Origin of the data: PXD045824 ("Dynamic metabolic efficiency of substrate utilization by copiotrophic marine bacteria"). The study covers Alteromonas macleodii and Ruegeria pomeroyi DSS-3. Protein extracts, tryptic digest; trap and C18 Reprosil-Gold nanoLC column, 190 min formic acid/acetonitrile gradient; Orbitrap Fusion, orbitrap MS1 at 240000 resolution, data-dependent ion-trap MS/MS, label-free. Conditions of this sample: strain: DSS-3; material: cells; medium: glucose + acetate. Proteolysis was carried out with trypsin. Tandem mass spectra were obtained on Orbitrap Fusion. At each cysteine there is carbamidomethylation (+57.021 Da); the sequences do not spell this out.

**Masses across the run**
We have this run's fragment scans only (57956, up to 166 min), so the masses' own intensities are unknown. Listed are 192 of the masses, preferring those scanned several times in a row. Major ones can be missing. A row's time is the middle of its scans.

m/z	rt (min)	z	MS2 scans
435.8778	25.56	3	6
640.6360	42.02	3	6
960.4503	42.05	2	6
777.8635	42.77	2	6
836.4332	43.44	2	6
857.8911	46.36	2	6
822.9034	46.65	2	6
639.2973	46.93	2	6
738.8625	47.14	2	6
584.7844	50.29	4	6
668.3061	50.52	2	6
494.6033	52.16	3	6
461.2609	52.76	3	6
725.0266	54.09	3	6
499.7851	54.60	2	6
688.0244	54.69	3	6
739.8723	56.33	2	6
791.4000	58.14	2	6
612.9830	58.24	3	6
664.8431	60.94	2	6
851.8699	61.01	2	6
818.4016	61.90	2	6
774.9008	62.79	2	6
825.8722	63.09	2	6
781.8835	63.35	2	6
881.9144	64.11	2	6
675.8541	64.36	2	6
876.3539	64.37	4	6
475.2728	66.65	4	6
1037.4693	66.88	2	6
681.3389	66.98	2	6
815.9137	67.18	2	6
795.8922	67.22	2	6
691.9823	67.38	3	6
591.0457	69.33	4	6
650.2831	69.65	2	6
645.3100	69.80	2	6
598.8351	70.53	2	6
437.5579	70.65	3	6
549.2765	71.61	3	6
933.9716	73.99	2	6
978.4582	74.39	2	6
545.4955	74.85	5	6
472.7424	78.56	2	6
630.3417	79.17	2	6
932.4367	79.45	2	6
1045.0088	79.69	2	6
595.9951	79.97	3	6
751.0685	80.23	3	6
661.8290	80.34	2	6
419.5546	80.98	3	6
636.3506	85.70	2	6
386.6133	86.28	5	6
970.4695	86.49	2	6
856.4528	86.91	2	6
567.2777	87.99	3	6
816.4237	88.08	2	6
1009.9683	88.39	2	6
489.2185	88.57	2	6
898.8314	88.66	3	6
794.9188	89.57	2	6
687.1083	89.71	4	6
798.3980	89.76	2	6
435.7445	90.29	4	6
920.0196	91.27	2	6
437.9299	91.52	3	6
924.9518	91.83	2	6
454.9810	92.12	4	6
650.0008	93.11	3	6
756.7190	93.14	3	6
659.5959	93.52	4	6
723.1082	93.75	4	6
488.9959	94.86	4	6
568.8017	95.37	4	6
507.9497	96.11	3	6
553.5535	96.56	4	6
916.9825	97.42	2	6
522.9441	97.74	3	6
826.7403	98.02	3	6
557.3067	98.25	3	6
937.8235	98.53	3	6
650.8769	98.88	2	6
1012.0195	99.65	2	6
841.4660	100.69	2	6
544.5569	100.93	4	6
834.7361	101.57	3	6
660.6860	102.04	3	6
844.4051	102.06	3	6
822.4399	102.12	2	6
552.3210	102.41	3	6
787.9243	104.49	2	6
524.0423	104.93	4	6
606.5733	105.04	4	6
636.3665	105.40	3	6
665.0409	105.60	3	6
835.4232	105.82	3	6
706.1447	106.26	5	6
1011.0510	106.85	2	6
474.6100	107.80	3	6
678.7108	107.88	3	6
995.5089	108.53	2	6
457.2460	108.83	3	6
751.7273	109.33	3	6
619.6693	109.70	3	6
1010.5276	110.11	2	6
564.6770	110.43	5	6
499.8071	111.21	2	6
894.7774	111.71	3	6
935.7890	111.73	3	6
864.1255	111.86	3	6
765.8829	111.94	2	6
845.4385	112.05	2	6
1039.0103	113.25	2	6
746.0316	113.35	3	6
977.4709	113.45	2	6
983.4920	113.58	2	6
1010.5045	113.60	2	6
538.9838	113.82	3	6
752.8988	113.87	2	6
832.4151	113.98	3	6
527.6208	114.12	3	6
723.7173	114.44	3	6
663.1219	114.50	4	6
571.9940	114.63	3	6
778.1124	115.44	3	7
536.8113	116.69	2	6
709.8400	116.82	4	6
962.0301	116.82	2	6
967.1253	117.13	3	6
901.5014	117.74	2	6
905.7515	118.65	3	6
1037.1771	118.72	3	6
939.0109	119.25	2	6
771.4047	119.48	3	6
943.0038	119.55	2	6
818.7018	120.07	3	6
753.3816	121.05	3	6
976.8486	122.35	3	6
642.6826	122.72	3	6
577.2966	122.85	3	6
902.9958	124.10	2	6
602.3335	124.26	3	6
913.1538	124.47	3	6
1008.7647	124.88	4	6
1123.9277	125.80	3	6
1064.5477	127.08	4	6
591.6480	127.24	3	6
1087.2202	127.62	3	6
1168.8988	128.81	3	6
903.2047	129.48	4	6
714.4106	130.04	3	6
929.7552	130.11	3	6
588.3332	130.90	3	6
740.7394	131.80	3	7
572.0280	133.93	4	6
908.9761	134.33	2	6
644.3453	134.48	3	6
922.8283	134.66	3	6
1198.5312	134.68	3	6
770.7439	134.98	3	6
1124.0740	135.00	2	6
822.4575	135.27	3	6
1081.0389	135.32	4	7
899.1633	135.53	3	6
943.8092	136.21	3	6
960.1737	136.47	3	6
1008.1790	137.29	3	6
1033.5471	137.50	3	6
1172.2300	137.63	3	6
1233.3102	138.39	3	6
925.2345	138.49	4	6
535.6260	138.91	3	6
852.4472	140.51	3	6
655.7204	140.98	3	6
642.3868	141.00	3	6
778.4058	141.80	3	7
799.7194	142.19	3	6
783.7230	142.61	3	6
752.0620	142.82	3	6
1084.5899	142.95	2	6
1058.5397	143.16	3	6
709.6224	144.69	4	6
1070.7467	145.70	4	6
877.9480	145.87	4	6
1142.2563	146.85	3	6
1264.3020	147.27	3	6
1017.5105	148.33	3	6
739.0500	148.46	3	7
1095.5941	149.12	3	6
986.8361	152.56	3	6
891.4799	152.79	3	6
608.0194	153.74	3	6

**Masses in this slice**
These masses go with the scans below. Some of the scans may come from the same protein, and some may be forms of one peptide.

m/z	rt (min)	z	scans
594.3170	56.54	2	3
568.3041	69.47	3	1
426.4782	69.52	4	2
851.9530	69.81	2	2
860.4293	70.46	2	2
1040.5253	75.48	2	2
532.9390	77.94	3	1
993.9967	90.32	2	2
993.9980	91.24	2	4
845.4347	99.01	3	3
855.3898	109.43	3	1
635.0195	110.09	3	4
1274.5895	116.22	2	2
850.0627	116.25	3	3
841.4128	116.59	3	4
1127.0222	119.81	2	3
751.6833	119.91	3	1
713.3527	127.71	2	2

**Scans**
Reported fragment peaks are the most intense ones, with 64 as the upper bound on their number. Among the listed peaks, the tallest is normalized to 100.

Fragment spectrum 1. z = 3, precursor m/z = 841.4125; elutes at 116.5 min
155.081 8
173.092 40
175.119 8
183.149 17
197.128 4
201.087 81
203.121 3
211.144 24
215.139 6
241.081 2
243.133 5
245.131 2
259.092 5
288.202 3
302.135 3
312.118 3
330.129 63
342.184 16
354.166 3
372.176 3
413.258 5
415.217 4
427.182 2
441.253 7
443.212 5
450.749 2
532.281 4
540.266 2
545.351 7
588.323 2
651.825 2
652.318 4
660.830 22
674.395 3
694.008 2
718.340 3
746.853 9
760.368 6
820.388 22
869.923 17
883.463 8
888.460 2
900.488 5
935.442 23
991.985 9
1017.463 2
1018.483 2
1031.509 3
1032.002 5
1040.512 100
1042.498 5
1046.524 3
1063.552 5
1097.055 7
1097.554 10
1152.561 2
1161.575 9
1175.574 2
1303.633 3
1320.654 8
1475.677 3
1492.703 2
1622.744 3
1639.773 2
Proposed peptide: AEELPLMVFGDQEYPEETRLR (prob. 0.99)
Labelled peaks:
1040.512  y17++
201.087  b2+
330.129  b3+
173.092  a2+
211.144  internal LP
935.442  y15++
660.830  y10++
820.388  y13++
183.149  internal LP-CO
869.923  y14++
342.184  internal PLM
1097.554  y18++ isotope
991.985  y16++
746.853  y12++
1161.575  y19++
175.119  y1+
1320.654  y10+
883.463  b8+
441.253  internal PLMV
545.351  y4+
1097.055  y18++
215.139  internal EL-CO
900.488  y7+
443.212  b4+
1032.002  y17-NH3++
259.092  internal EE
1063.552  y8+
243.133  internal EL
652.318  y10-NH3++
532.281  y8++
415.217  a4+
1622.744  b14+
1031.509  y17-H2O++
1046.524  y8-NH3+
312.118  b3-H2O+
1303.633  y10-NH3+
372.176  internal EEL
1475.677  y12-NH3+
674.395  y5+
302.135  a3+
354.166  internal EEL-H2O
718.340  y11++
288.202  y2+
1152.561  y19-H2O++
241.081  internal EE-H2O
588.323  internal PLMVF
450.749  y7++
651.825  y10-H2O++
245.131  internal LM
1639.773  y13+
1175.574  y9-NH3+
540.266  b5+
1492.703  y12+

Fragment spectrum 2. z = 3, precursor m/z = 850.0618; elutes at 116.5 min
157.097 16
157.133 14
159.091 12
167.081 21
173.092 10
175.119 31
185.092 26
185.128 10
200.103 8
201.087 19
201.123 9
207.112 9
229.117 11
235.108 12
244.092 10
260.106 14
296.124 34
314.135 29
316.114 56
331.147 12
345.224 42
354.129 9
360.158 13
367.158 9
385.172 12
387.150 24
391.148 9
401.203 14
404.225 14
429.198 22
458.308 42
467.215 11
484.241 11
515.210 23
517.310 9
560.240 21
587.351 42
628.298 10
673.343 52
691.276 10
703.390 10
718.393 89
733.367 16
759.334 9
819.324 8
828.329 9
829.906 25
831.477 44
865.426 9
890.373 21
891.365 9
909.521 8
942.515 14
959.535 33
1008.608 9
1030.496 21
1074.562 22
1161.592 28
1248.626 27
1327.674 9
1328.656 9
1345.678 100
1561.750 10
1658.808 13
Proposed peptide: AEDLMMQAPSEPSSDQLMELGLR (prob. 0.99)
Labelled peaks:
1345.678  y12+
718.393  y6+
316.114  b3+
673.343  y12++
831.477  y7+
587.351  y5+
458.308  y4+
345.224  y3+
296.124  internal PSE-H2O
959.535  y8+
175.119  y1+
314.135  internal PSE
1161.592  y10+
1248.626  y11+
185.092  internal PS
829.906  y15++
387.150  internal PSSD
515.210  internal PSSDQ
429.198  b4+
1074.562  y9+
890.373  b8+
167.081  internal PS-H2O
560.240  b5+
201.087  b2+
157.097  internal PS-CO
401.203  a4+
942.515  y8-NH3+
260.106  internal MQ
360.158  internal DLM
1658.808  y15+
385.172  internal APSE
229.117  internal DL
1561.750  y14+
244.092  internal DQ
173.092  a2+
628.298  internal PSSDQL
691.276  b6+
865.426  y16++
391.148  internal MMQ
1327.674  y12-H2O+
1328.656  y12-NH3+
201.123  internal DL-CO
200.103  internal QA
Probable co-eluting peptide: AILVRPDGSVLDSAEAGLQASHPHPGWSEQDPDDWLSAAR [z=5] - b2+ 185.128, y4+ 404.225, y5+ 517.310, y6+ 703.390, b9+ 909.521, y9+ 1030.496

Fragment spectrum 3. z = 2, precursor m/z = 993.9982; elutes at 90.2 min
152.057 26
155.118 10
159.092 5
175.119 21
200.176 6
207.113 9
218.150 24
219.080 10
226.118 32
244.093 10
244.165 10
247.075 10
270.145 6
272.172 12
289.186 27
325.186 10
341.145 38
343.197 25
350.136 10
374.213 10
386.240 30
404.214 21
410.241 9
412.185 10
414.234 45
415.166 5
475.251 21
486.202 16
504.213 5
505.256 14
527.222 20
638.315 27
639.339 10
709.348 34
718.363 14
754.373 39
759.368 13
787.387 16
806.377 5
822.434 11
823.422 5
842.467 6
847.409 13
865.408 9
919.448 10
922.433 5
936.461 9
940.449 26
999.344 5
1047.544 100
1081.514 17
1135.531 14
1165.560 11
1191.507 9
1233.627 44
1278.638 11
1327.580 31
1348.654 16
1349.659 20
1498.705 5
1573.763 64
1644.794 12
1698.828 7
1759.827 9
Proposed peptide: KVDAPQDWPQIAYADAAK (prob. 0.99)
Labelled peaks:
1047.544  y10+
1573.763  y14+
414.234  b4+
1233.627  y11+
754.373  b7+
341.145  internal PQD
709.348  y7+
226.118  internal PQ
386.240  a4+
638.315  y6+
289.186  y3+
940.449  b8+
343.197  b3+
218.150  y2+
404.214  y4+
475.251  y5+
527.222  internal PQDW
1349.659  y12+ isotope
787.387  y14++
1348.654  y12+
1644.794  y15+
822.434  y8+
1165.560  b10+
1278.638  b11+
412.185  internal DAPQ
639.339  b6+
325.186  b3-H2O+
244.093  internal QD
350.136  internal YAD
1759.827  y16+
410.241  internal PQIA
1698.828  b15+
200.176  a2+
922.433  b8-H2O+
159.092  immonium W

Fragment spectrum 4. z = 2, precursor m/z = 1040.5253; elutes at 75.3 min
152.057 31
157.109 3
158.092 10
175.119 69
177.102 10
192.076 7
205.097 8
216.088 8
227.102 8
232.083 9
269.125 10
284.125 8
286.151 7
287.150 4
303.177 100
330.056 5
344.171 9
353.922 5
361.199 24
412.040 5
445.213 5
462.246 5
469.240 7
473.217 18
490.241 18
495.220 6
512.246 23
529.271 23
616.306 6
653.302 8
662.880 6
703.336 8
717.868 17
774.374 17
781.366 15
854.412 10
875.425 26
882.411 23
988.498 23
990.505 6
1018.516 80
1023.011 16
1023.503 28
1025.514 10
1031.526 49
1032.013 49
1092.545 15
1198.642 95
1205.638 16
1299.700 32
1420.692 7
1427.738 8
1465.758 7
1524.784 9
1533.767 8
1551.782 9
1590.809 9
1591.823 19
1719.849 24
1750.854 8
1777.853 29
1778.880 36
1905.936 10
Proposed peptide: GFREYQTPIITASSPEGAR (prob. 0.99)
Labelled peaks:
303.177  y3+
1198.642  y12+
175.119  y1+
1031.526  parent-H2O++
1032.013  parent-NH3++
1299.700  y13+
1777.853  b16+
875.425  y9+
1719.849  y16+
361.199  b3+
988.498  y10+
512.246  y5-NH3+
882.411  b7+
529.271  y5+
473.217  b4-NH3+
490.241  b4+
774.374  y8+
1205.638  b10+
781.366  b6+
1092.545  b9+
177.102  a2+
158.092  y1-NH3+
854.412  a7+
1905.936  b18+
1551.782  b14+
1590.809  y15+
344.171  b3-NH3+
653.302  b5+
703.336  y7+
1533.767  b14-H2O+
205.097  b2+
1427.738  y14+
284.125  internal PEG
227.102  internal PE
286.151  y3-NH3+
616.306  y6+
462.246  a4+
157.109  y1-H2O+

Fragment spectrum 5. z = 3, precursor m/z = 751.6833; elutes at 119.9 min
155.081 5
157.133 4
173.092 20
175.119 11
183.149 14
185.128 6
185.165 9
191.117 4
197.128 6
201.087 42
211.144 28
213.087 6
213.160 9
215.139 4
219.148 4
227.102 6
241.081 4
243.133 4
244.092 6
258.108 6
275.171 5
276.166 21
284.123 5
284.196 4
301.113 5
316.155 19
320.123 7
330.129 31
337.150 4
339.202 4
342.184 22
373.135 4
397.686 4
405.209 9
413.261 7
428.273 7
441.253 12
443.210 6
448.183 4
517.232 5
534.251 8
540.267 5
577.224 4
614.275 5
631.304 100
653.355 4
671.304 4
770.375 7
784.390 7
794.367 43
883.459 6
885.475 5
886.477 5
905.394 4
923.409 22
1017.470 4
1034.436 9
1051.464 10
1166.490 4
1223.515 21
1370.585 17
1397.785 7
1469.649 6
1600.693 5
Relative to scan 1, the neutral mass is about 269.19 Da lighter. Recurring here: that scan's b2+, b3+, b4+, b5+, b8+ and y1+. Moved by the same mass, divided by the ion's charge: that scan's y4+ to 276.166 (y2+ here), y5+ to 405.209 (y3+ here), y7+ to 631.304 (y5+ here), y7++ to 316.155 (y5++ here), y8+ to 794.367 (y6+ here).
Proposed peptide: AEELPLMVFGDQEYPEETR (prob. 0.99)
Labelled peaks:
631.304  y5+
794.367  y6+
201.087  b2+
330.129  b3+
211.144  internal LP
342.184  internal PLM
923.409  y7+
276.166  y2+
1223.515  y10+
173.092  a2+
316.155  y5++
1370.585  y11+
183.149  internal LP-CO
441.253  internal PLMV
175.119  y1+
1051.464  y8+
405.209  y3+
1034.436  y8-NH3+
534.251  y4+
320.123  internal FGD
784.390  b7+
244.092  internal DQ
443.210  b4+
227.102  internal PE
1469.649  y12+
883.459  b8+
258.108  internal QE
614.275  y5-NH3+
301.113  internal GDQ
1600.693  y13+
540.267  b5+
397.686  y6++
1166.490  y9+
215.139  internal EL-CO
448.183  internal FGDQ
243.133  internal EL
653.355  b6+
373.135  internal DQE
905.394  y7-H2O+

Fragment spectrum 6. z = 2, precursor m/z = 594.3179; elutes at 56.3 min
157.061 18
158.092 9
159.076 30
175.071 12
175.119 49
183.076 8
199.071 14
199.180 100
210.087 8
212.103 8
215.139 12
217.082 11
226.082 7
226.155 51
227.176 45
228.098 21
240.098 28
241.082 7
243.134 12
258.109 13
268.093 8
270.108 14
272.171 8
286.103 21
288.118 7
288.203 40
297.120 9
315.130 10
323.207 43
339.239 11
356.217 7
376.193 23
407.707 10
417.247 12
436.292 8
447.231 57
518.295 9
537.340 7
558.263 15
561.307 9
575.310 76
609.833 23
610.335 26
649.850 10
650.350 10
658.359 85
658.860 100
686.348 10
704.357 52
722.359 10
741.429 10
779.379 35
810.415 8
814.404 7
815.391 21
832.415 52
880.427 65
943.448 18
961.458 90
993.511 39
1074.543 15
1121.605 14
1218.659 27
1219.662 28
Proposed peptide: LLEQEGTEIR (prob. 0.99)
Labelled peaks:
199.180  a2+
961.458  y8+
575.310  y5+
832.415  y7+
704.357  y6+
175.119  y1+
227.176  b2+
288.203  y2+
815.391  y7-NH3+
943.448  y8-H2O+
1074.543  y9+
270.108  internal EGT-H2O
417.247  y3+
407.707  y7-H2O++
315.130  internal QEG
686.348  y6-H2O+
518.295  y4+
158.092  y1-NH3+
297.120  internal QEG-H2O
814.404  y7-H2O+
356.217  b3+
288.118  internal EGT
Probable co-eluting peptide: ASSSEPPKITGFQASNR [z=3] - b2+ 159.076, y3+ 376.193, y4+ 447.231, y6+ 722.359, y7+ 779.379, y8+ 880.427, y9+ 993.511, y10+ 1121.605, y11+ 1218.659

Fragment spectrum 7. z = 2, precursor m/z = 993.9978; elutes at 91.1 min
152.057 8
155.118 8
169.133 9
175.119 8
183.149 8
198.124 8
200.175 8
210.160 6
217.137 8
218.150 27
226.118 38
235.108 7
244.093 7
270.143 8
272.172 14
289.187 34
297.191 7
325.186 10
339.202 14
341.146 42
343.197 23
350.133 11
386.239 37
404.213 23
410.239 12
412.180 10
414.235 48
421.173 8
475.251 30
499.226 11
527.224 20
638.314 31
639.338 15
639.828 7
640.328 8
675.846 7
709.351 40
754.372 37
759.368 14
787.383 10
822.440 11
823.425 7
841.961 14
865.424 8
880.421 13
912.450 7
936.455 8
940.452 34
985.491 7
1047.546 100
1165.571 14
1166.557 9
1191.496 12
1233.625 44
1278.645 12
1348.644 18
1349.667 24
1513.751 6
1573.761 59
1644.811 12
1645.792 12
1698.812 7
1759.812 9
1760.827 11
Same precursor as scan 3. The peaks in common include scan 3's y8+, y10+, y11+, y12+, y14+, y14++, y15+ and y16+.
Proposed peptide: KVDAPQDWPQIAYADAAK (prob. 0.99)
Labelled peaks:
1047.546  y10+
1573.761  y14+
414.235  b4+
1233.625  y11+
341.146  internal PQD
709.351  y7+
226.118  internal PQ
754.372  b7+
386.239  a4+
940.452  b8+
289.187  y3+
638.314  y6+
475.251  y5+
218.150  y2+
343.197  b3+
404.213  y4+
527.224  internal PQDW
1348.644  y12+
1165.571  b10+
339.202  internal PQI
880.421  y16++
1644.811  y15+
410.239  internal PQIA
1278.645  b11+
1760.827  y16+ isotope
350.133  internal YAD
822.440  y8+
412.180  internal DAPQ
325.186  b3-H2O+
787.383  y14++
1759.812  y16+
640.328  b11++ isotope
421.173  internal AYAD
198.124  internal PQ-CO
200.175  a2+
1698.812  b15+
985.491  parent-NH3++
235.108  internal AY
244.093  internal QD
639.828  b11++
210.160  b2-H2O+

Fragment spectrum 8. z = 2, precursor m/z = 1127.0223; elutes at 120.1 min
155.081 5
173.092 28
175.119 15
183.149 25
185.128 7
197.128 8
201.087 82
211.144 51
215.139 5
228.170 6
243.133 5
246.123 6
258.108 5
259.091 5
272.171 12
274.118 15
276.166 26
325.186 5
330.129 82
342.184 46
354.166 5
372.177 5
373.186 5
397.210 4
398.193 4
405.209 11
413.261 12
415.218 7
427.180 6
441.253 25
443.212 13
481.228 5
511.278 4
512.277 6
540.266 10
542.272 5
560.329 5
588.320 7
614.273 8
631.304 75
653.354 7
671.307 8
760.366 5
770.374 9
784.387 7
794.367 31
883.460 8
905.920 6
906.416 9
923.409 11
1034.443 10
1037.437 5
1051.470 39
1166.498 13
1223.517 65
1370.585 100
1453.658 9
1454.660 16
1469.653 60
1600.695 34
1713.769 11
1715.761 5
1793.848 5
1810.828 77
The same neutral mass as scan 5, at another charge and at about the same time. The peaks in common include that scan's y6+, y7+, y8+, y9+, y10+, y11+, y12+ and y13+.
Proposed peptide: AEELPLMVFGDQEYPEETR (prob. 0.99)
Labelled peaks:
1370.585  y11+
330.129  b3+
201.087  b2+
1810.828  y15+
631.304  y5+
1223.517  y10+
1469.653  y12+
211.144  internal LP
342.184  internal PLM
1051.470  y8+
1600.695  y13+
794.367  y6+
173.092  a2+
276.166  y2+
183.149  internal LP-CO
441.253  internal PLMV
175.119  y1+
443.212  b4+
1166.498  y9+
923.409  y7+
405.209  y3+
1713.769  y14+
1034.443  y8-NH3+
540.266  b5+
906.416  y15++ isotope
614.273  y5-NH3+
883.460  b8+
653.354  b6+
784.387  b7+
588.320  internal PLMVF
415.218  a4+
905.920  y15++
372.177  internal EEL
215.139  internal EL-CO
259.091  internal EE
243.133  internal EL
258.108  internal QE
354.166  internal EEL-H2O

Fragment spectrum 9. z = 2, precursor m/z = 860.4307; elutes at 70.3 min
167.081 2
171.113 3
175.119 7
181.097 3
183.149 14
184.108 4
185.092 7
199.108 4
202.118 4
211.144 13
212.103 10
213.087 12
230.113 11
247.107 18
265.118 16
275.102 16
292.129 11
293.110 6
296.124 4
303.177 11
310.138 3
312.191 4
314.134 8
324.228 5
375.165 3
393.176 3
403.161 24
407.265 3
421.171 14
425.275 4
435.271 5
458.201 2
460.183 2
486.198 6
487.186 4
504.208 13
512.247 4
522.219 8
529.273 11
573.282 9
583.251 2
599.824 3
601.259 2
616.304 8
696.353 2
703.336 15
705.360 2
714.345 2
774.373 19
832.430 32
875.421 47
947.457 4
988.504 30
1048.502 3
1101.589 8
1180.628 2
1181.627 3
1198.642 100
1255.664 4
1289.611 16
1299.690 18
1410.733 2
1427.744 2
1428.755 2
Relative to scan 4, the neutral mass is about 360.19 Da lighter. Recurring here: that scan's y6+, y7+, y8+, y9+, y10+, y12+, y13+ and y14+. Moved by the same mass: that scan's b5+ to 293.110 (b2+ here), b6+ to 421.171 (b3+ here), b7+ to 522.219 (b4+ here).
Proposed peptide: EYQTPIITASSPEGAR (prob. 0.99)
Labelled peaks:
1198.642  y12+
875.421  y9+
988.504  y10+
403.161  b3-H2O+
774.373  y8+
1299.690  y13+
265.118  a2+
275.102  b2-H2O+
703.336  y7+
183.149  internal PI-CO
421.171  b3+
211.144  internal PI
504.208  b4-H2O+
230.113  internal QT
292.129  internal YQ
303.177  y3+
529.273  y5+
212.103  internal QT-H2O
522.219  b4+
616.304  y6+
1101.589  y11+
314.134  internal SPE
175.119  y1+
185.092  internal SP
293.110  b2+
324.228  internal PII
296.124  internal SPE-H2O
199.108  internal TP
312.191  internal TPI
425.275  internal TPII
512.247  y5-NH3+
202.118  internal QT-CO
599.824  y12++
1181.627  y12-H2O+ isotope
393.176  a3+
171.113  internal TP-CO
181.097  internal TP-H2O
1180.628  y12-H2O+
714.345  b6-H2O+
1428.755  y14+ isotope
1427.744  y14+
167.081  internal SP-H2O
601.259  b5-H2O+
1410.733  y14-NH3+

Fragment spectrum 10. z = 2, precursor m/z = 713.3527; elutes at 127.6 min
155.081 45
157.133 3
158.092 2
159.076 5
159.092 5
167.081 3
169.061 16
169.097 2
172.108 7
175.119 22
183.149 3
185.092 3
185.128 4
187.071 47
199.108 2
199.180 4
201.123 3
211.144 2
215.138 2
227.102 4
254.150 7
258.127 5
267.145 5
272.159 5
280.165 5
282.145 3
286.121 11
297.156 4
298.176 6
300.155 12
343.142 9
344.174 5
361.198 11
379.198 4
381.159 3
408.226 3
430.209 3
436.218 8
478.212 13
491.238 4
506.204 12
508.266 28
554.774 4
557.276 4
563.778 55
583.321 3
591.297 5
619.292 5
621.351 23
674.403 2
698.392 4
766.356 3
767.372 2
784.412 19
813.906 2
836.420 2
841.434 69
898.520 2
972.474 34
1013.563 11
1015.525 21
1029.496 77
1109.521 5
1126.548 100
Proposed peptide: EGLPGMGYIFWR (prob. 0.99)
Labelled peaks:
1126.548  y9+
1029.496  y8+
841.434  y6+
563.778  y9++
187.071  b2+
155.081  internal PG
972.474  y7+
508.266  y3+
621.351  y4+
175.119  y1+
784.412  y5+
169.061  b2-H2O+
300.155  b3+
506.204  internal PGMGY
361.198  y2+
286.121  internal PGM
343.142  internal PGMG
436.218  b5-H2O+
159.092  immonium W
619.292  internal PGMGYI
159.076  a2+
272.159  a3+
1109.521  y9-NH3+
344.174  y2-NH3+
491.238  y3-NH3+
379.198  b4-H2O+
282.145  b3-H2O+
183.149  internal LP-CO
158.092  y1-NH3+
211.144  internal LP

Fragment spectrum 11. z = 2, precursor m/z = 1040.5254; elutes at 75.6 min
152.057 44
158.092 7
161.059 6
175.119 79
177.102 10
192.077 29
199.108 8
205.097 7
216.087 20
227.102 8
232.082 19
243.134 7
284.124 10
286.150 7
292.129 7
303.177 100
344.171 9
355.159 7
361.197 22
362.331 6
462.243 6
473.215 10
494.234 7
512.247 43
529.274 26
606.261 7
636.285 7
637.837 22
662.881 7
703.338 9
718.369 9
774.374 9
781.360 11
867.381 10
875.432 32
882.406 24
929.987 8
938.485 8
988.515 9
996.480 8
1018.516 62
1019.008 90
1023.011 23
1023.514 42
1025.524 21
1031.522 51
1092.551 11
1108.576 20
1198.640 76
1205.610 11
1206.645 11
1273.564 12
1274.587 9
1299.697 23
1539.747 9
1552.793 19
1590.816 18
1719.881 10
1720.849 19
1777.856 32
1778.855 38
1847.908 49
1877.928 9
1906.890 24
The same precursor as scan 4 and at about the same time. The peaks in common include that scan's y7+, y8+, y9+, y10+, y12+, y13+, y15+ and y16+.
Proposed peptide: GFREYQTPIITASSPEGAR (prob. 0.99)
Labelled peaks:
303.177  y3+
175.119  y1+
1198.640  y12+
1031.522  parent-H2O++
512.247  y5-NH3+
1778.855  b16+ isotope
875.432  y9+
1777.856  b16+
529.274  y5+
882.406  b7+
1299.697  y13+
361.197  b3+
1590.816  y15+
781.360  b6+
1092.551  b9+
1205.610  b10+
284.124  internal PEG
1719.881  y16+
473.215  b4-NH3+
177.102  a2+
988.515  y10+
344.171  b3-NH3+
774.374  y8+
703.338  y7+
199.108  internal TP
938.485  y17++
929.987  y17-NH3++
227.102  internal PE
636.285  b5-NH3+
355.159  internal PEGA
292.129  internal YQ
286.150  y3-NH3+
158.092  y1-NH3+
205.097  b2+

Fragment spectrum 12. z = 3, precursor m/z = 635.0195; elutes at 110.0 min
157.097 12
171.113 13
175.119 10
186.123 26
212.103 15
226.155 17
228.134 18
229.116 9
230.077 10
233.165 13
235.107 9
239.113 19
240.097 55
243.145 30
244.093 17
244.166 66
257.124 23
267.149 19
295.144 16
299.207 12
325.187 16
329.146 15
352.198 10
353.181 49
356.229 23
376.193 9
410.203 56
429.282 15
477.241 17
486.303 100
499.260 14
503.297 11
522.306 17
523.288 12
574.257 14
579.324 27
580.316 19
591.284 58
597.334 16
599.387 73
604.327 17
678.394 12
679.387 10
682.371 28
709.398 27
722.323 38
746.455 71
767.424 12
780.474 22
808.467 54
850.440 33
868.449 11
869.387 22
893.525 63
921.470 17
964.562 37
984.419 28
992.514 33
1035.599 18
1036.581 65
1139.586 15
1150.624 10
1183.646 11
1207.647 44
Proposed peptide: QQLGLGVGDAAFFLGGKPK (prob. 0.99)
Labelled peaks:
486.303  y5+
599.387  y6+
746.455  y7+
244.166  y2+
893.525  y8+
410.203  b4-NH3+
240.097  b2-NH3+
353.181  b3-NH3+
1207.647  y12+
964.562  y9+
992.514  b11-H2O+
850.440  b9-H2O+
243.145  internal GGK
682.371  y14++
579.324  b6-H2O+
186.123  internal GK
356.229  internal LGGK
257.124  b2+
239.113  b2-H2O+
267.149  internal FF-CO
1035.599  y10+
228.134  internal GLG
921.470  b10-H2O+
244.093  internal GDA
226.155  y2-H2O+
522.306  b5-H2O+
604.327  y12++
295.144  internal FF
597.334  b6+
1139.586  b12-H2O+
329.146  internal GVGD
429.282  y4+
171.113  internal LG
678.394  b7-H2O+
523.288  b5-NH3+
767.424  y16++
157.097  internal GV
868.449  b9+
1150.624  y11+
352.198  b3-H2O+

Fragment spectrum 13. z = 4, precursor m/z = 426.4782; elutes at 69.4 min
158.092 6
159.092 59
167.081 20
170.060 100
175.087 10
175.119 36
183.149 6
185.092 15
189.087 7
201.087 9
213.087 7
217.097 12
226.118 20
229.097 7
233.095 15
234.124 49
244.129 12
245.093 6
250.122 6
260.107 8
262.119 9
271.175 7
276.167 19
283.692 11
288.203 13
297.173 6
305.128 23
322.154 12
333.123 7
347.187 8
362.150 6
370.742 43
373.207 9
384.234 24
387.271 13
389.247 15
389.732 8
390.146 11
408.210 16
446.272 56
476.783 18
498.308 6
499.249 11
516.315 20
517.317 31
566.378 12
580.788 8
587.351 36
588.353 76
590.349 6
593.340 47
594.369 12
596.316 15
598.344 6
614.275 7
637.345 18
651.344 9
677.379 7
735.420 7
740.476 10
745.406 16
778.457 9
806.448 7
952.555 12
Proposed peptide: WYGTDKPDLRNPIK (prob. 0.90)
Labelled peaks:
159.092  immonium W
370.742  y6++
476.783  y8++
322.154  a2+
952.555  y8+
740.476  y6+
677.379  y12++
598.344  y10++

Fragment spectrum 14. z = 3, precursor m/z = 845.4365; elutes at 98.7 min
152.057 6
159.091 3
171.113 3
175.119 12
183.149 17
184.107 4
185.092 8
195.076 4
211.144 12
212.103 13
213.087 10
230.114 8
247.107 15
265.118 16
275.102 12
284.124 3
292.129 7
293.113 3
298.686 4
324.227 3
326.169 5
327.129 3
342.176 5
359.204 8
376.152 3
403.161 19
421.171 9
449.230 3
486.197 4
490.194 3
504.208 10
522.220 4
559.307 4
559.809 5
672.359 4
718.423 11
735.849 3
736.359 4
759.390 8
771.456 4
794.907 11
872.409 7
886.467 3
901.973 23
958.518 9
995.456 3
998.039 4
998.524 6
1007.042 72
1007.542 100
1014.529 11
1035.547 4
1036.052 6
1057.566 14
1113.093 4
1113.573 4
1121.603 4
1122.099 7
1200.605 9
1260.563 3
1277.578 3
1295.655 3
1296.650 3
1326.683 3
Against scan 9, this peptide measures about 814.44 Da heavier. Shared peaks include that scan's b2+, b3+, b4+ and y1+. Moved by the same mass, divided by the ion's charge: scan 9's y12++ to 1007.042 (y19++ here).
Proposed peptide: EYQTPIITASSPEGARDFLVPSR (prob. 0.99)
Labelled peaks:
1007.542  y19++ isotope
1007.042  y19++
901.973  y17++
403.161  b3-H2O+
183.149  internal PI-CO
265.118  a2+
1057.566  y20++
275.102  b2-H2O+
175.119  y1+
211.144  internal PI
794.907  y15++
718.423  y6+
504.208  b4-H2O+
958.518  y18++
421.171  b3+
230.114  internal QT
359.204  y3+
759.390  y14++
185.092  internal SP
292.129  internal YQ
1122.099  y21++ isotope
998.524  y19-NH3++
342.176  y3-NH3+
559.809  y10++ isotope
998.039  y19-H2O++
672.359  y12++
522.220  b4+
559.307  y10++
1121.603  y21++
1326.683  y12-NH3+
293.113  b2+
324.227  internal PII
284.124  internal PEG
Probable co-eluting peptide: NPDYWGADLNVNVGR [z=2] - b2+ 212.103, b3+ 327.129, b4+ 490.194, y10+ 1014.529, y11+ 1200.605

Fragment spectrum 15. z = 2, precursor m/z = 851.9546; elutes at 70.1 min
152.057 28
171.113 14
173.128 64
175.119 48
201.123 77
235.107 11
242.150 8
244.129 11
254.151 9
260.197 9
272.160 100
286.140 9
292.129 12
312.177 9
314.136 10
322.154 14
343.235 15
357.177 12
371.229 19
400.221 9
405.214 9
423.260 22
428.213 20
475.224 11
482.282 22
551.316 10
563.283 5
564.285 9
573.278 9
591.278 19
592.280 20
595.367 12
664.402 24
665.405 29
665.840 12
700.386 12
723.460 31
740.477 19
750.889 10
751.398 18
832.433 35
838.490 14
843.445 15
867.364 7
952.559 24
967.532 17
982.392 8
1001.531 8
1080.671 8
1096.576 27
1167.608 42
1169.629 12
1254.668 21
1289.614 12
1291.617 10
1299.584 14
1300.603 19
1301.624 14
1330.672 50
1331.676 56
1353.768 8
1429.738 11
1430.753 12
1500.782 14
Proposed peptide: WYGTDKPDLRNPIK (prob. 0.90)
Labelled peaks:
723.460  y6-NH3+
952.559  y8+
740.477  y6+
843.445  parent-NH3++
322.154  a2+
838.490  y7-NH3+
260.197  y2+
1353.768  y12+
1080.671  y9+

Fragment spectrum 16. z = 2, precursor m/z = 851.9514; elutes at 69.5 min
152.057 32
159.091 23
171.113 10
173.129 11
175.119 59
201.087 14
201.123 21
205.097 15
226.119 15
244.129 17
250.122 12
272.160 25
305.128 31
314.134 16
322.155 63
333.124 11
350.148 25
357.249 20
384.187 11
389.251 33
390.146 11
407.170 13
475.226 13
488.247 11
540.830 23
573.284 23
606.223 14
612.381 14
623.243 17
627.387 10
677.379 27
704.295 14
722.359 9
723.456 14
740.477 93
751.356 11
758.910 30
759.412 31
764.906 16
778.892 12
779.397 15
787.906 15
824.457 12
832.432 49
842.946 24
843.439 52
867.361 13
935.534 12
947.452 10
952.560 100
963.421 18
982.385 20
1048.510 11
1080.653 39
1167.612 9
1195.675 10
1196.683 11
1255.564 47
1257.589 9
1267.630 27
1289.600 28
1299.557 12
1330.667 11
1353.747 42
Same neutral mass as scan 13, in a different charge state and at about the same time. The peaks in common include that scan's y6+, y8+ and y12++.
Proposed peptide: WYGTDKPDLRNPIK (prob. 0.99)
Labelled peaks:
952.560  y8+
740.477  y6+
322.155  a2+
843.439  parent-NH3++
1353.747  y12+
1080.653  y9+
759.412  y13++ isotope
758.910  y13++
677.379  y12++
350.148  b2+
842.946  parent-H2O++
540.830  y9++
159.091  immonium W
357.249  y3+
963.421  b8+
244.129  internal DK
623.243  b5+
779.397  b13++ isotope
723.456  y6-NH3+
407.170  b3+
935.534  y8-NH3+
778.892  b13++
1196.683  y10+ isotope
1195.675  y10+
627.387  y5+
722.359  b12++

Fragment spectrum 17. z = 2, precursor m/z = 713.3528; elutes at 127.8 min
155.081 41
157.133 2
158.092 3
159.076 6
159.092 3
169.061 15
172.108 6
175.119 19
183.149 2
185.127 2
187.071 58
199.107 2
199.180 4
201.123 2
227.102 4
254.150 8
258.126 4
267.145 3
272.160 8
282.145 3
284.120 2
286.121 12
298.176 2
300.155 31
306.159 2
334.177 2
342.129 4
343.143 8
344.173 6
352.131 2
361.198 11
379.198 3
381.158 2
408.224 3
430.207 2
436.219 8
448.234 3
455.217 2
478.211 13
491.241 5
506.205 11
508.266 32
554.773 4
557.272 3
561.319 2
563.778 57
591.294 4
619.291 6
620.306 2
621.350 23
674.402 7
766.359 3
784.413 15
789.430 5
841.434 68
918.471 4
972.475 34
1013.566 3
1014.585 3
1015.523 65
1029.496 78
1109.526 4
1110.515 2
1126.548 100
The same precursor as scan 10 and at about the same time. Shared peaks include scan 10's y3+, y4+, y5+, y6+, y7+, y8+, y9+ and y9++.
Proposed peptide: EGLPGMGYIFWR (prob. 0.99)
Labelled peaks:
1126.548  y9+
1029.496  y8+
841.434  y6+
187.071  b2+
563.778  y9++
155.081  internal PG
972.475  y7+
508.266  y3+
300.155  b3+
621.350  y4+
175.119  y1+
784.413  y5+
169.061  b2-H2O+
286.121  internal PGM
361.198  y2+
506.205  internal PGMGY
436.219  b5-H2O+
272.160  a3+
343.143  internal PGMG
159.076  a2+
619.291  internal PGMGYI
344.173  y2-NH3+
491.241  y3-NH3+
1109.526  y9-NH3+
282.145  b3-H2O+
159.092  immonium W
379.198  b4-H2O+
158.092  y1-NH3+
352.131  internal MGY
334.177  internal GYI

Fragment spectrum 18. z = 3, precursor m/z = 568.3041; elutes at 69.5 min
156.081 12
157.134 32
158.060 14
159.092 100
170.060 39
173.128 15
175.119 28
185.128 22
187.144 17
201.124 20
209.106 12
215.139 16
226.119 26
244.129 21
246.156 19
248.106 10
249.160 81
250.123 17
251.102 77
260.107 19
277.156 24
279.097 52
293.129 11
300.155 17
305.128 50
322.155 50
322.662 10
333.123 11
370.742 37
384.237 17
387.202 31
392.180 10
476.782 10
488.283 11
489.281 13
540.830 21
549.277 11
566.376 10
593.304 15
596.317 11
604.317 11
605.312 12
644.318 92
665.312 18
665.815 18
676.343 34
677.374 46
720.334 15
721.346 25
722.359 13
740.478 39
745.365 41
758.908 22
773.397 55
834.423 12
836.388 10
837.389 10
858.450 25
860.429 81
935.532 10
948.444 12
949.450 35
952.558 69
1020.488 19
The same neutral mass as scan 16, at another charge and at about the same time. Shared peaks include scan 16's b12++, y6+, y8+, y9++, y12++ and y13++.
Proposed peptide: WYGTDKPDLRNPIK (prob. 0.90)
Labelled peaks:
159.092  immonium W
952.558  y8+
322.155  a2+
677.374  y12++
740.478  y6+
370.742  y6++
758.908  y13++
540.830  y9++
665.815  b11-NH3++ isotope
665.312  b11-NH3++
384.237  internal LRN
722.359  b12++
596.317  internal PDLRN
476.782  y8++
935.532  y8-NH3+

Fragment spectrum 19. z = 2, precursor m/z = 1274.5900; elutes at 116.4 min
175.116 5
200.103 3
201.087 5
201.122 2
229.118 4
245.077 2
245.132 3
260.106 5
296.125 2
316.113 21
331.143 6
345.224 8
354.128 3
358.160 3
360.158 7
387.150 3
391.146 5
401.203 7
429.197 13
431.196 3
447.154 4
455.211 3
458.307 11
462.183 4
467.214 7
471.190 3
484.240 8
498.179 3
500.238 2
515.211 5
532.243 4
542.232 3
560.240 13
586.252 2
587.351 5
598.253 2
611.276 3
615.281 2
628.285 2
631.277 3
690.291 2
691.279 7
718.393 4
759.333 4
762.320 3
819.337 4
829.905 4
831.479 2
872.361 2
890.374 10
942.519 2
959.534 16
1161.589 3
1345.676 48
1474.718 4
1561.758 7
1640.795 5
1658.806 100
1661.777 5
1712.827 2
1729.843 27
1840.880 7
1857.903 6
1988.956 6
Same neutral mass as scan 2, at another charge and at about the same time. The peaks in common include scan 2's y6+, y7+, y8+, y10+, y12+, y14+, y15+ and y15++.
Proposed peptide: AEDLMMQAPSEPSSDQLMELGLR (prob. 0.99)
Labelled peaks:
1658.806  y15+
1345.676  y12+
1729.843  y16+
316.113  b3+
959.534  y8+
429.197  b4+
560.240  b5+
458.307  y4+
890.374  b8+
345.224  y3+
1840.880  y17-NH3+
360.158  internal DLM
691.279  b6+
401.203  a4+
1561.758  y14+
1988.956  y18+
1857.903  y17+
331.143  internal MQA
260.106  internal MQ
1640.795  y15-H2O+
391.146  internal MMQ
175.116  y1+
201.087  b2+
587.351  y5+
515.211  internal PSSDQ
718.393  y6+
532.243  a5+
829.905  y15++
1474.718  y13+
819.337  b7+
462.183  internal MMQA
229.118  internal DL
358.160  internal EDL
387.150  internal PSSD
245.132  internal LM
431.196  internal MELG
1161.589  y10+
200.103  internal QA
542.232  b5-H2O+
1712.827  y16-NH3+
872.361  b8-H2O+
831.479  y7+
245.077  internal ED
201.122  internal DL-CO

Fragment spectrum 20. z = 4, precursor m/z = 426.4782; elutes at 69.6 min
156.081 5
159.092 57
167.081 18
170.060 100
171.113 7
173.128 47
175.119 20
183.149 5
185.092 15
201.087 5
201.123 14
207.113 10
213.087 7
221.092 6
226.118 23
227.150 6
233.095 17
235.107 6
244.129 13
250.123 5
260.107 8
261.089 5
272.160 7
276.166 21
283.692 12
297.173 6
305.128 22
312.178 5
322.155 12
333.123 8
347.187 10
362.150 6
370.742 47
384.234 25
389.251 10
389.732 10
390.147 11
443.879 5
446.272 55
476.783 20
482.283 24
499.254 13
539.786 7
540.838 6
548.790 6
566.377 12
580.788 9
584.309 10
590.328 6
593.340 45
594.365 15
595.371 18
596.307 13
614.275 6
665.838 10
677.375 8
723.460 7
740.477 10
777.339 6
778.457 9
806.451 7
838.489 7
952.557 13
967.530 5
The same precursor as scan 13 and at about the same time. Shared peaks include scan 13's y6+, y6++, y8+, y8++ and y12++.
Proposed peptide: WYGTDKPDLRNPIK (prob. 0.90)
Labelled peaks:
159.092  immonium W
370.742  y6++
476.783  y8++
952.557  y8+
322.155  a2+
740.477  y6+
677.375  y12++
Probable co-eluting peptide: TVAVYAEEDKLGLHR [z=4] - y1+ 175.119, b2+ 201.123, b3+ 272.160, y2+ 312.178, y4+ 482.283, y5+ 595.371, y6+ 723.460, y7+ 838.489, y8+ 967.530

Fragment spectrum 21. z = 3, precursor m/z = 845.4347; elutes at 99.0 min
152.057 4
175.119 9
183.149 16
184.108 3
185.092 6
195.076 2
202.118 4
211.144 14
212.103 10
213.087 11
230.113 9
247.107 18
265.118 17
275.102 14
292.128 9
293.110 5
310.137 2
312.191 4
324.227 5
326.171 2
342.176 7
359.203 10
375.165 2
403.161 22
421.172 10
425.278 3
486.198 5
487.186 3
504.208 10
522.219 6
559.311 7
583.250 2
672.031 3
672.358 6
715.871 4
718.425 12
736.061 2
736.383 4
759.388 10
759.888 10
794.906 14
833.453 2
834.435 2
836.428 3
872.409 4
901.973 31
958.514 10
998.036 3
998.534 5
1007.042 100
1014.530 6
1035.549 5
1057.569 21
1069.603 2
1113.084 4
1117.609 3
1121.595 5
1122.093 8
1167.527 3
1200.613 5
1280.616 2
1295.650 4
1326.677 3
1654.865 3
The same precursor as scan 14 and at about the same time. Shared peaks include scan 14's y12++, y14++, y15++, y17++, y18++, y19++, y20++ and y21++.
Proposed peptide: EYQTPIITASSPEGARDFLVPSR (prob. 0.99)
Labelled peaks:
1007.042  y19++
901.973  y17++
403.161  b3-H2O+
1057.569  y20++
265.118  a2+
183.149  internal PI-CO
275.102  b2-H2O+
794.906  y15++
211.144  internal PI
718.425  y6+
504.208  b4-H2O+
359.203  y3+
759.888  y14++ isotope
421.172  b3+
958.514  y18++
212.103  internal QT-H2O
759.388  y14++
292.128  internal YQ
175.119  y1+
230.113  internal QT
1122.093  y21++ isotope
342.176  y3-NH3+
559.311  y10++
522.219  b4+
185.092  internal SP
672.358  y12++
1121.595  y21++
324.227  internal PII
293.110  b2+
998.534  y19-NH3++
715.871  y13++
1113.084  y21-NH3++
312.191  internal TPI
202.118  internal QT-CO
1326.677  y12-NH3+
998.036  y19-H2O++
836.428  y16-H2O++
425.278  internal TPII
1117.609  y10+
833.453  y7+

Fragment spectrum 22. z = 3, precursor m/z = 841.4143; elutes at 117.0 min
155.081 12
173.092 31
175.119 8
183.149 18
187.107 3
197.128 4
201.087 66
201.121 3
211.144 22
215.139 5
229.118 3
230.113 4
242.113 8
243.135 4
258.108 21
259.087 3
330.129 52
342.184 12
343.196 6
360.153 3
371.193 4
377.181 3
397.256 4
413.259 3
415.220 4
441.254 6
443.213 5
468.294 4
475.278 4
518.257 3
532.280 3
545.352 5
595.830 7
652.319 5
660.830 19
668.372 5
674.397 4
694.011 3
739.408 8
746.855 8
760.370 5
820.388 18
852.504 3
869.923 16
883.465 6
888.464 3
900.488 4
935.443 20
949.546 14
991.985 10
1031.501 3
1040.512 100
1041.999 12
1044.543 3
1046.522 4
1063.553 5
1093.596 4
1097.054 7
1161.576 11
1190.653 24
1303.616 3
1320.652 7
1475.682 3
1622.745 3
The same precursor as scan 1. Shared peaks include scan 1's y12++, y13++, y14++, y15++, y16++, y17++, y18++ and y19++.
Proposed peptide: AEELPLMVFGDQEYPEETRLR (prob. 0.99)
Labelled peaks:
1040.512  y17++
201.087  b2+
330.129  b3+
173.092  a2+
211.144  internal LP
935.443  y15++
660.830  y10++
183.149  internal LP-CO
820.388  y13++
869.923  y14++
342.184  internal PLM
1161.576  y19++
991.985  y16++
746.855  y12++
175.119  y1+
1320.652  y10+
1097.054  y18++
883.465  b8+
441.254  internal PLMV
443.213  b4+
545.352  y4+
215.139  internal EL-CO
652.319  y10-NH3++
1063.553  y8+
900.488  y7+
415.220  a4+
243.135  internal EL
674.397  y5+
1046.522  y8-NH3+
1031.501  y17-H2O++
1475.682  y12-NH3+
1622.745  b14+
532.280  y8++
1303.616  y10-NH3+
Probable co-eluting peptide: AADLFTQFDASYPGSPLAAEAHLK [z=3] - b3+ 258.108, b4+ 371.193, y3+ 397.256, y4+ 468.294, y6+ 668.372, y7+ 739.408, y9+ 949.546, y11+ 1093.596, y12+ 1190.653

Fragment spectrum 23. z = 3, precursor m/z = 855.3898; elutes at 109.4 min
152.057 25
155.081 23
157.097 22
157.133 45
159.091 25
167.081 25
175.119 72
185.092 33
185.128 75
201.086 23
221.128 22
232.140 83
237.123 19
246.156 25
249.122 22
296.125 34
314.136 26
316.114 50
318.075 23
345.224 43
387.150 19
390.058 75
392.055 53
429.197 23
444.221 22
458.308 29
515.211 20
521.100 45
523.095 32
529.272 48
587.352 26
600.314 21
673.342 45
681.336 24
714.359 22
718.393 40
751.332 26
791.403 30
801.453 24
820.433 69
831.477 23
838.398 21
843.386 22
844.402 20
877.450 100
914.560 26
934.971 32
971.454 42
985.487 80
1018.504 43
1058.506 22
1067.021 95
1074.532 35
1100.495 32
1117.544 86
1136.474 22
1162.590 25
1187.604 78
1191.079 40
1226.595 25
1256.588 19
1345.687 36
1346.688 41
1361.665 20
Relative to scan 19, the neutral mass is about 15.98 Da heavier. Recurring here: that scan's b4+, y1+, y3+, y4+, y5+, y6+, y7+ and y12+.
Proposed peptide: AEDLMM[Oxidation]QAPSEPSSDQLMELGLR (prob. 0.55) / AEDLM[Oxidation]MQAPSEPSSDQLMELGLR (prob. 0.30)
Labelled peaks for the leading candidate:
175.119  y1+
316.114  b3+
529.272  y9-NH3++
673.342  y12++
345.224  y3+
1346.688  y12+ isotope
718.393  y6+
1345.687  y12+
458.308  y4+
587.352  y5+
201.086  b2+
831.477  y7+
429.197  b4+
Probable co-eluting peptide: LGIPLKEQMILAGVEGAENAPAEGR [z=3] - y2+ 232.140, y6+ 600.314, y10+ 971.454, y11+ 1100.495, y13+ 1256.588

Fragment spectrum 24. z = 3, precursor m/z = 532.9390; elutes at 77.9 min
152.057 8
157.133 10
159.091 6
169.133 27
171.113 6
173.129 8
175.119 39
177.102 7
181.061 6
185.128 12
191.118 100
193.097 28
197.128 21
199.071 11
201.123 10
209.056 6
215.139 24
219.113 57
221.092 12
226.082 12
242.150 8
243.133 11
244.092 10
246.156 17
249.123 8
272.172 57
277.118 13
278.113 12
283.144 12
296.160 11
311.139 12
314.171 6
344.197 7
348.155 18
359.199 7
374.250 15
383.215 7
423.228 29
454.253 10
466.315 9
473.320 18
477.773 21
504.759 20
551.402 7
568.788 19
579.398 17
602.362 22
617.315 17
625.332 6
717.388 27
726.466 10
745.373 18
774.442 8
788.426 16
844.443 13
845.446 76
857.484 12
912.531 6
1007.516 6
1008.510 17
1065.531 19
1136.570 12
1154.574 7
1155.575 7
Proposed peptide: AFELAGYGADEVKAR (prob. 0.99)
Labelled peaks:
191.118  a2+
845.446  y8+
219.113  b2+
175.119  y1+
423.228  y8++
193.097  internal GY-CO
717.388  y6+
215.139  internal EL-CO
602.362  y5+
504.759  y9++
1065.531  y10+
568.788  y11++
348.155  b3+
473.320  y4+
246.156  y2+
1008.510  y9+
788.426  y7+
374.250  y3+
277.118  internal FE
1136.570  y11+
278.113  internal GYG
221.092  internal GY
185.128  internal LA
243.133  internal EL
296.160  internal ELA-H2O
157.133  internal LA-CO
249.123  internal FE-CO
242.150  internal LAG
359.199  y6++
625.332  y12++
314.171  internal ELA
Probable co-eluting peptide: ENPVFYVQYAHAR [z=3] - b2+ 244.092, y3+ 383.215, y4+ 454.253, y5+ 617.315, y6+ 745.373, y7+ 844.443, y9+ 1154.574

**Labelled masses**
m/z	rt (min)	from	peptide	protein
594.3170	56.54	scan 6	LLEQEGTEIR	aspS
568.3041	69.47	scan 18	WYGTDKPDLRNPIK	aspS
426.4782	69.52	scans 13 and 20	WYGTDKPDLRNPIK	aspS
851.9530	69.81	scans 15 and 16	WYGTDKPDLRNPIK	aspS
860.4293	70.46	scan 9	EYQTPIITASSPEGAR	aspS
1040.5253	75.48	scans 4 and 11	GFREYQTPIITASSPEGAR	aspS
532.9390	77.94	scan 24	AFELAGYGADEVKAR	aspS
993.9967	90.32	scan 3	KVDAPQDWPQIAYADAAK	aspS
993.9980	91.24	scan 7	KVDAPQDWPQIAYADAAK	aspS
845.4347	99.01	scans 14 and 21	EYQTPIITASSPEGARDFLVPSR	aspS
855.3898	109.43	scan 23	AEDLMM[Oxidation]QAPSEPSSDQLMELGLR (site uncertain)	aspS
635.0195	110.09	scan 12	QQLGLGVGDAAFFLGGKPK	aspS
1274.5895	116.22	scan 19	AEDLMMQAPSEPSSDQLMELGLR	aspS
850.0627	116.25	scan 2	AEDLMMQAPSEPSSDQLMELGLR	aspS
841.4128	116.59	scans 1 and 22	AEELPLMVFGDQEYPEETRLR	aspS
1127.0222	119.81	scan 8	AEELPLMVFGDQEYPEETR	aspS
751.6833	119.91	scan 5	AEELPLMVFGDQEYPEETR	aspS
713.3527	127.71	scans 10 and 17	EGLPGMGYIFWR	aspS

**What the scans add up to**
- Scans 1, 2, 3, 4, 5, 6, 7, 8, 9, 10, 11, 12, 13, 14, 15, 16, 17, 18, 19, 20, 21, 22, 23 and 24: 12 peptides of Aspartate--tRNA(Asp/Asn) ligase (aspS, Q5LUX6). These scans cover residues 107-127, 160-185, 269-300, 319-328, 351-362, 388-406, 505-519 and 566-588 of its 593 residues.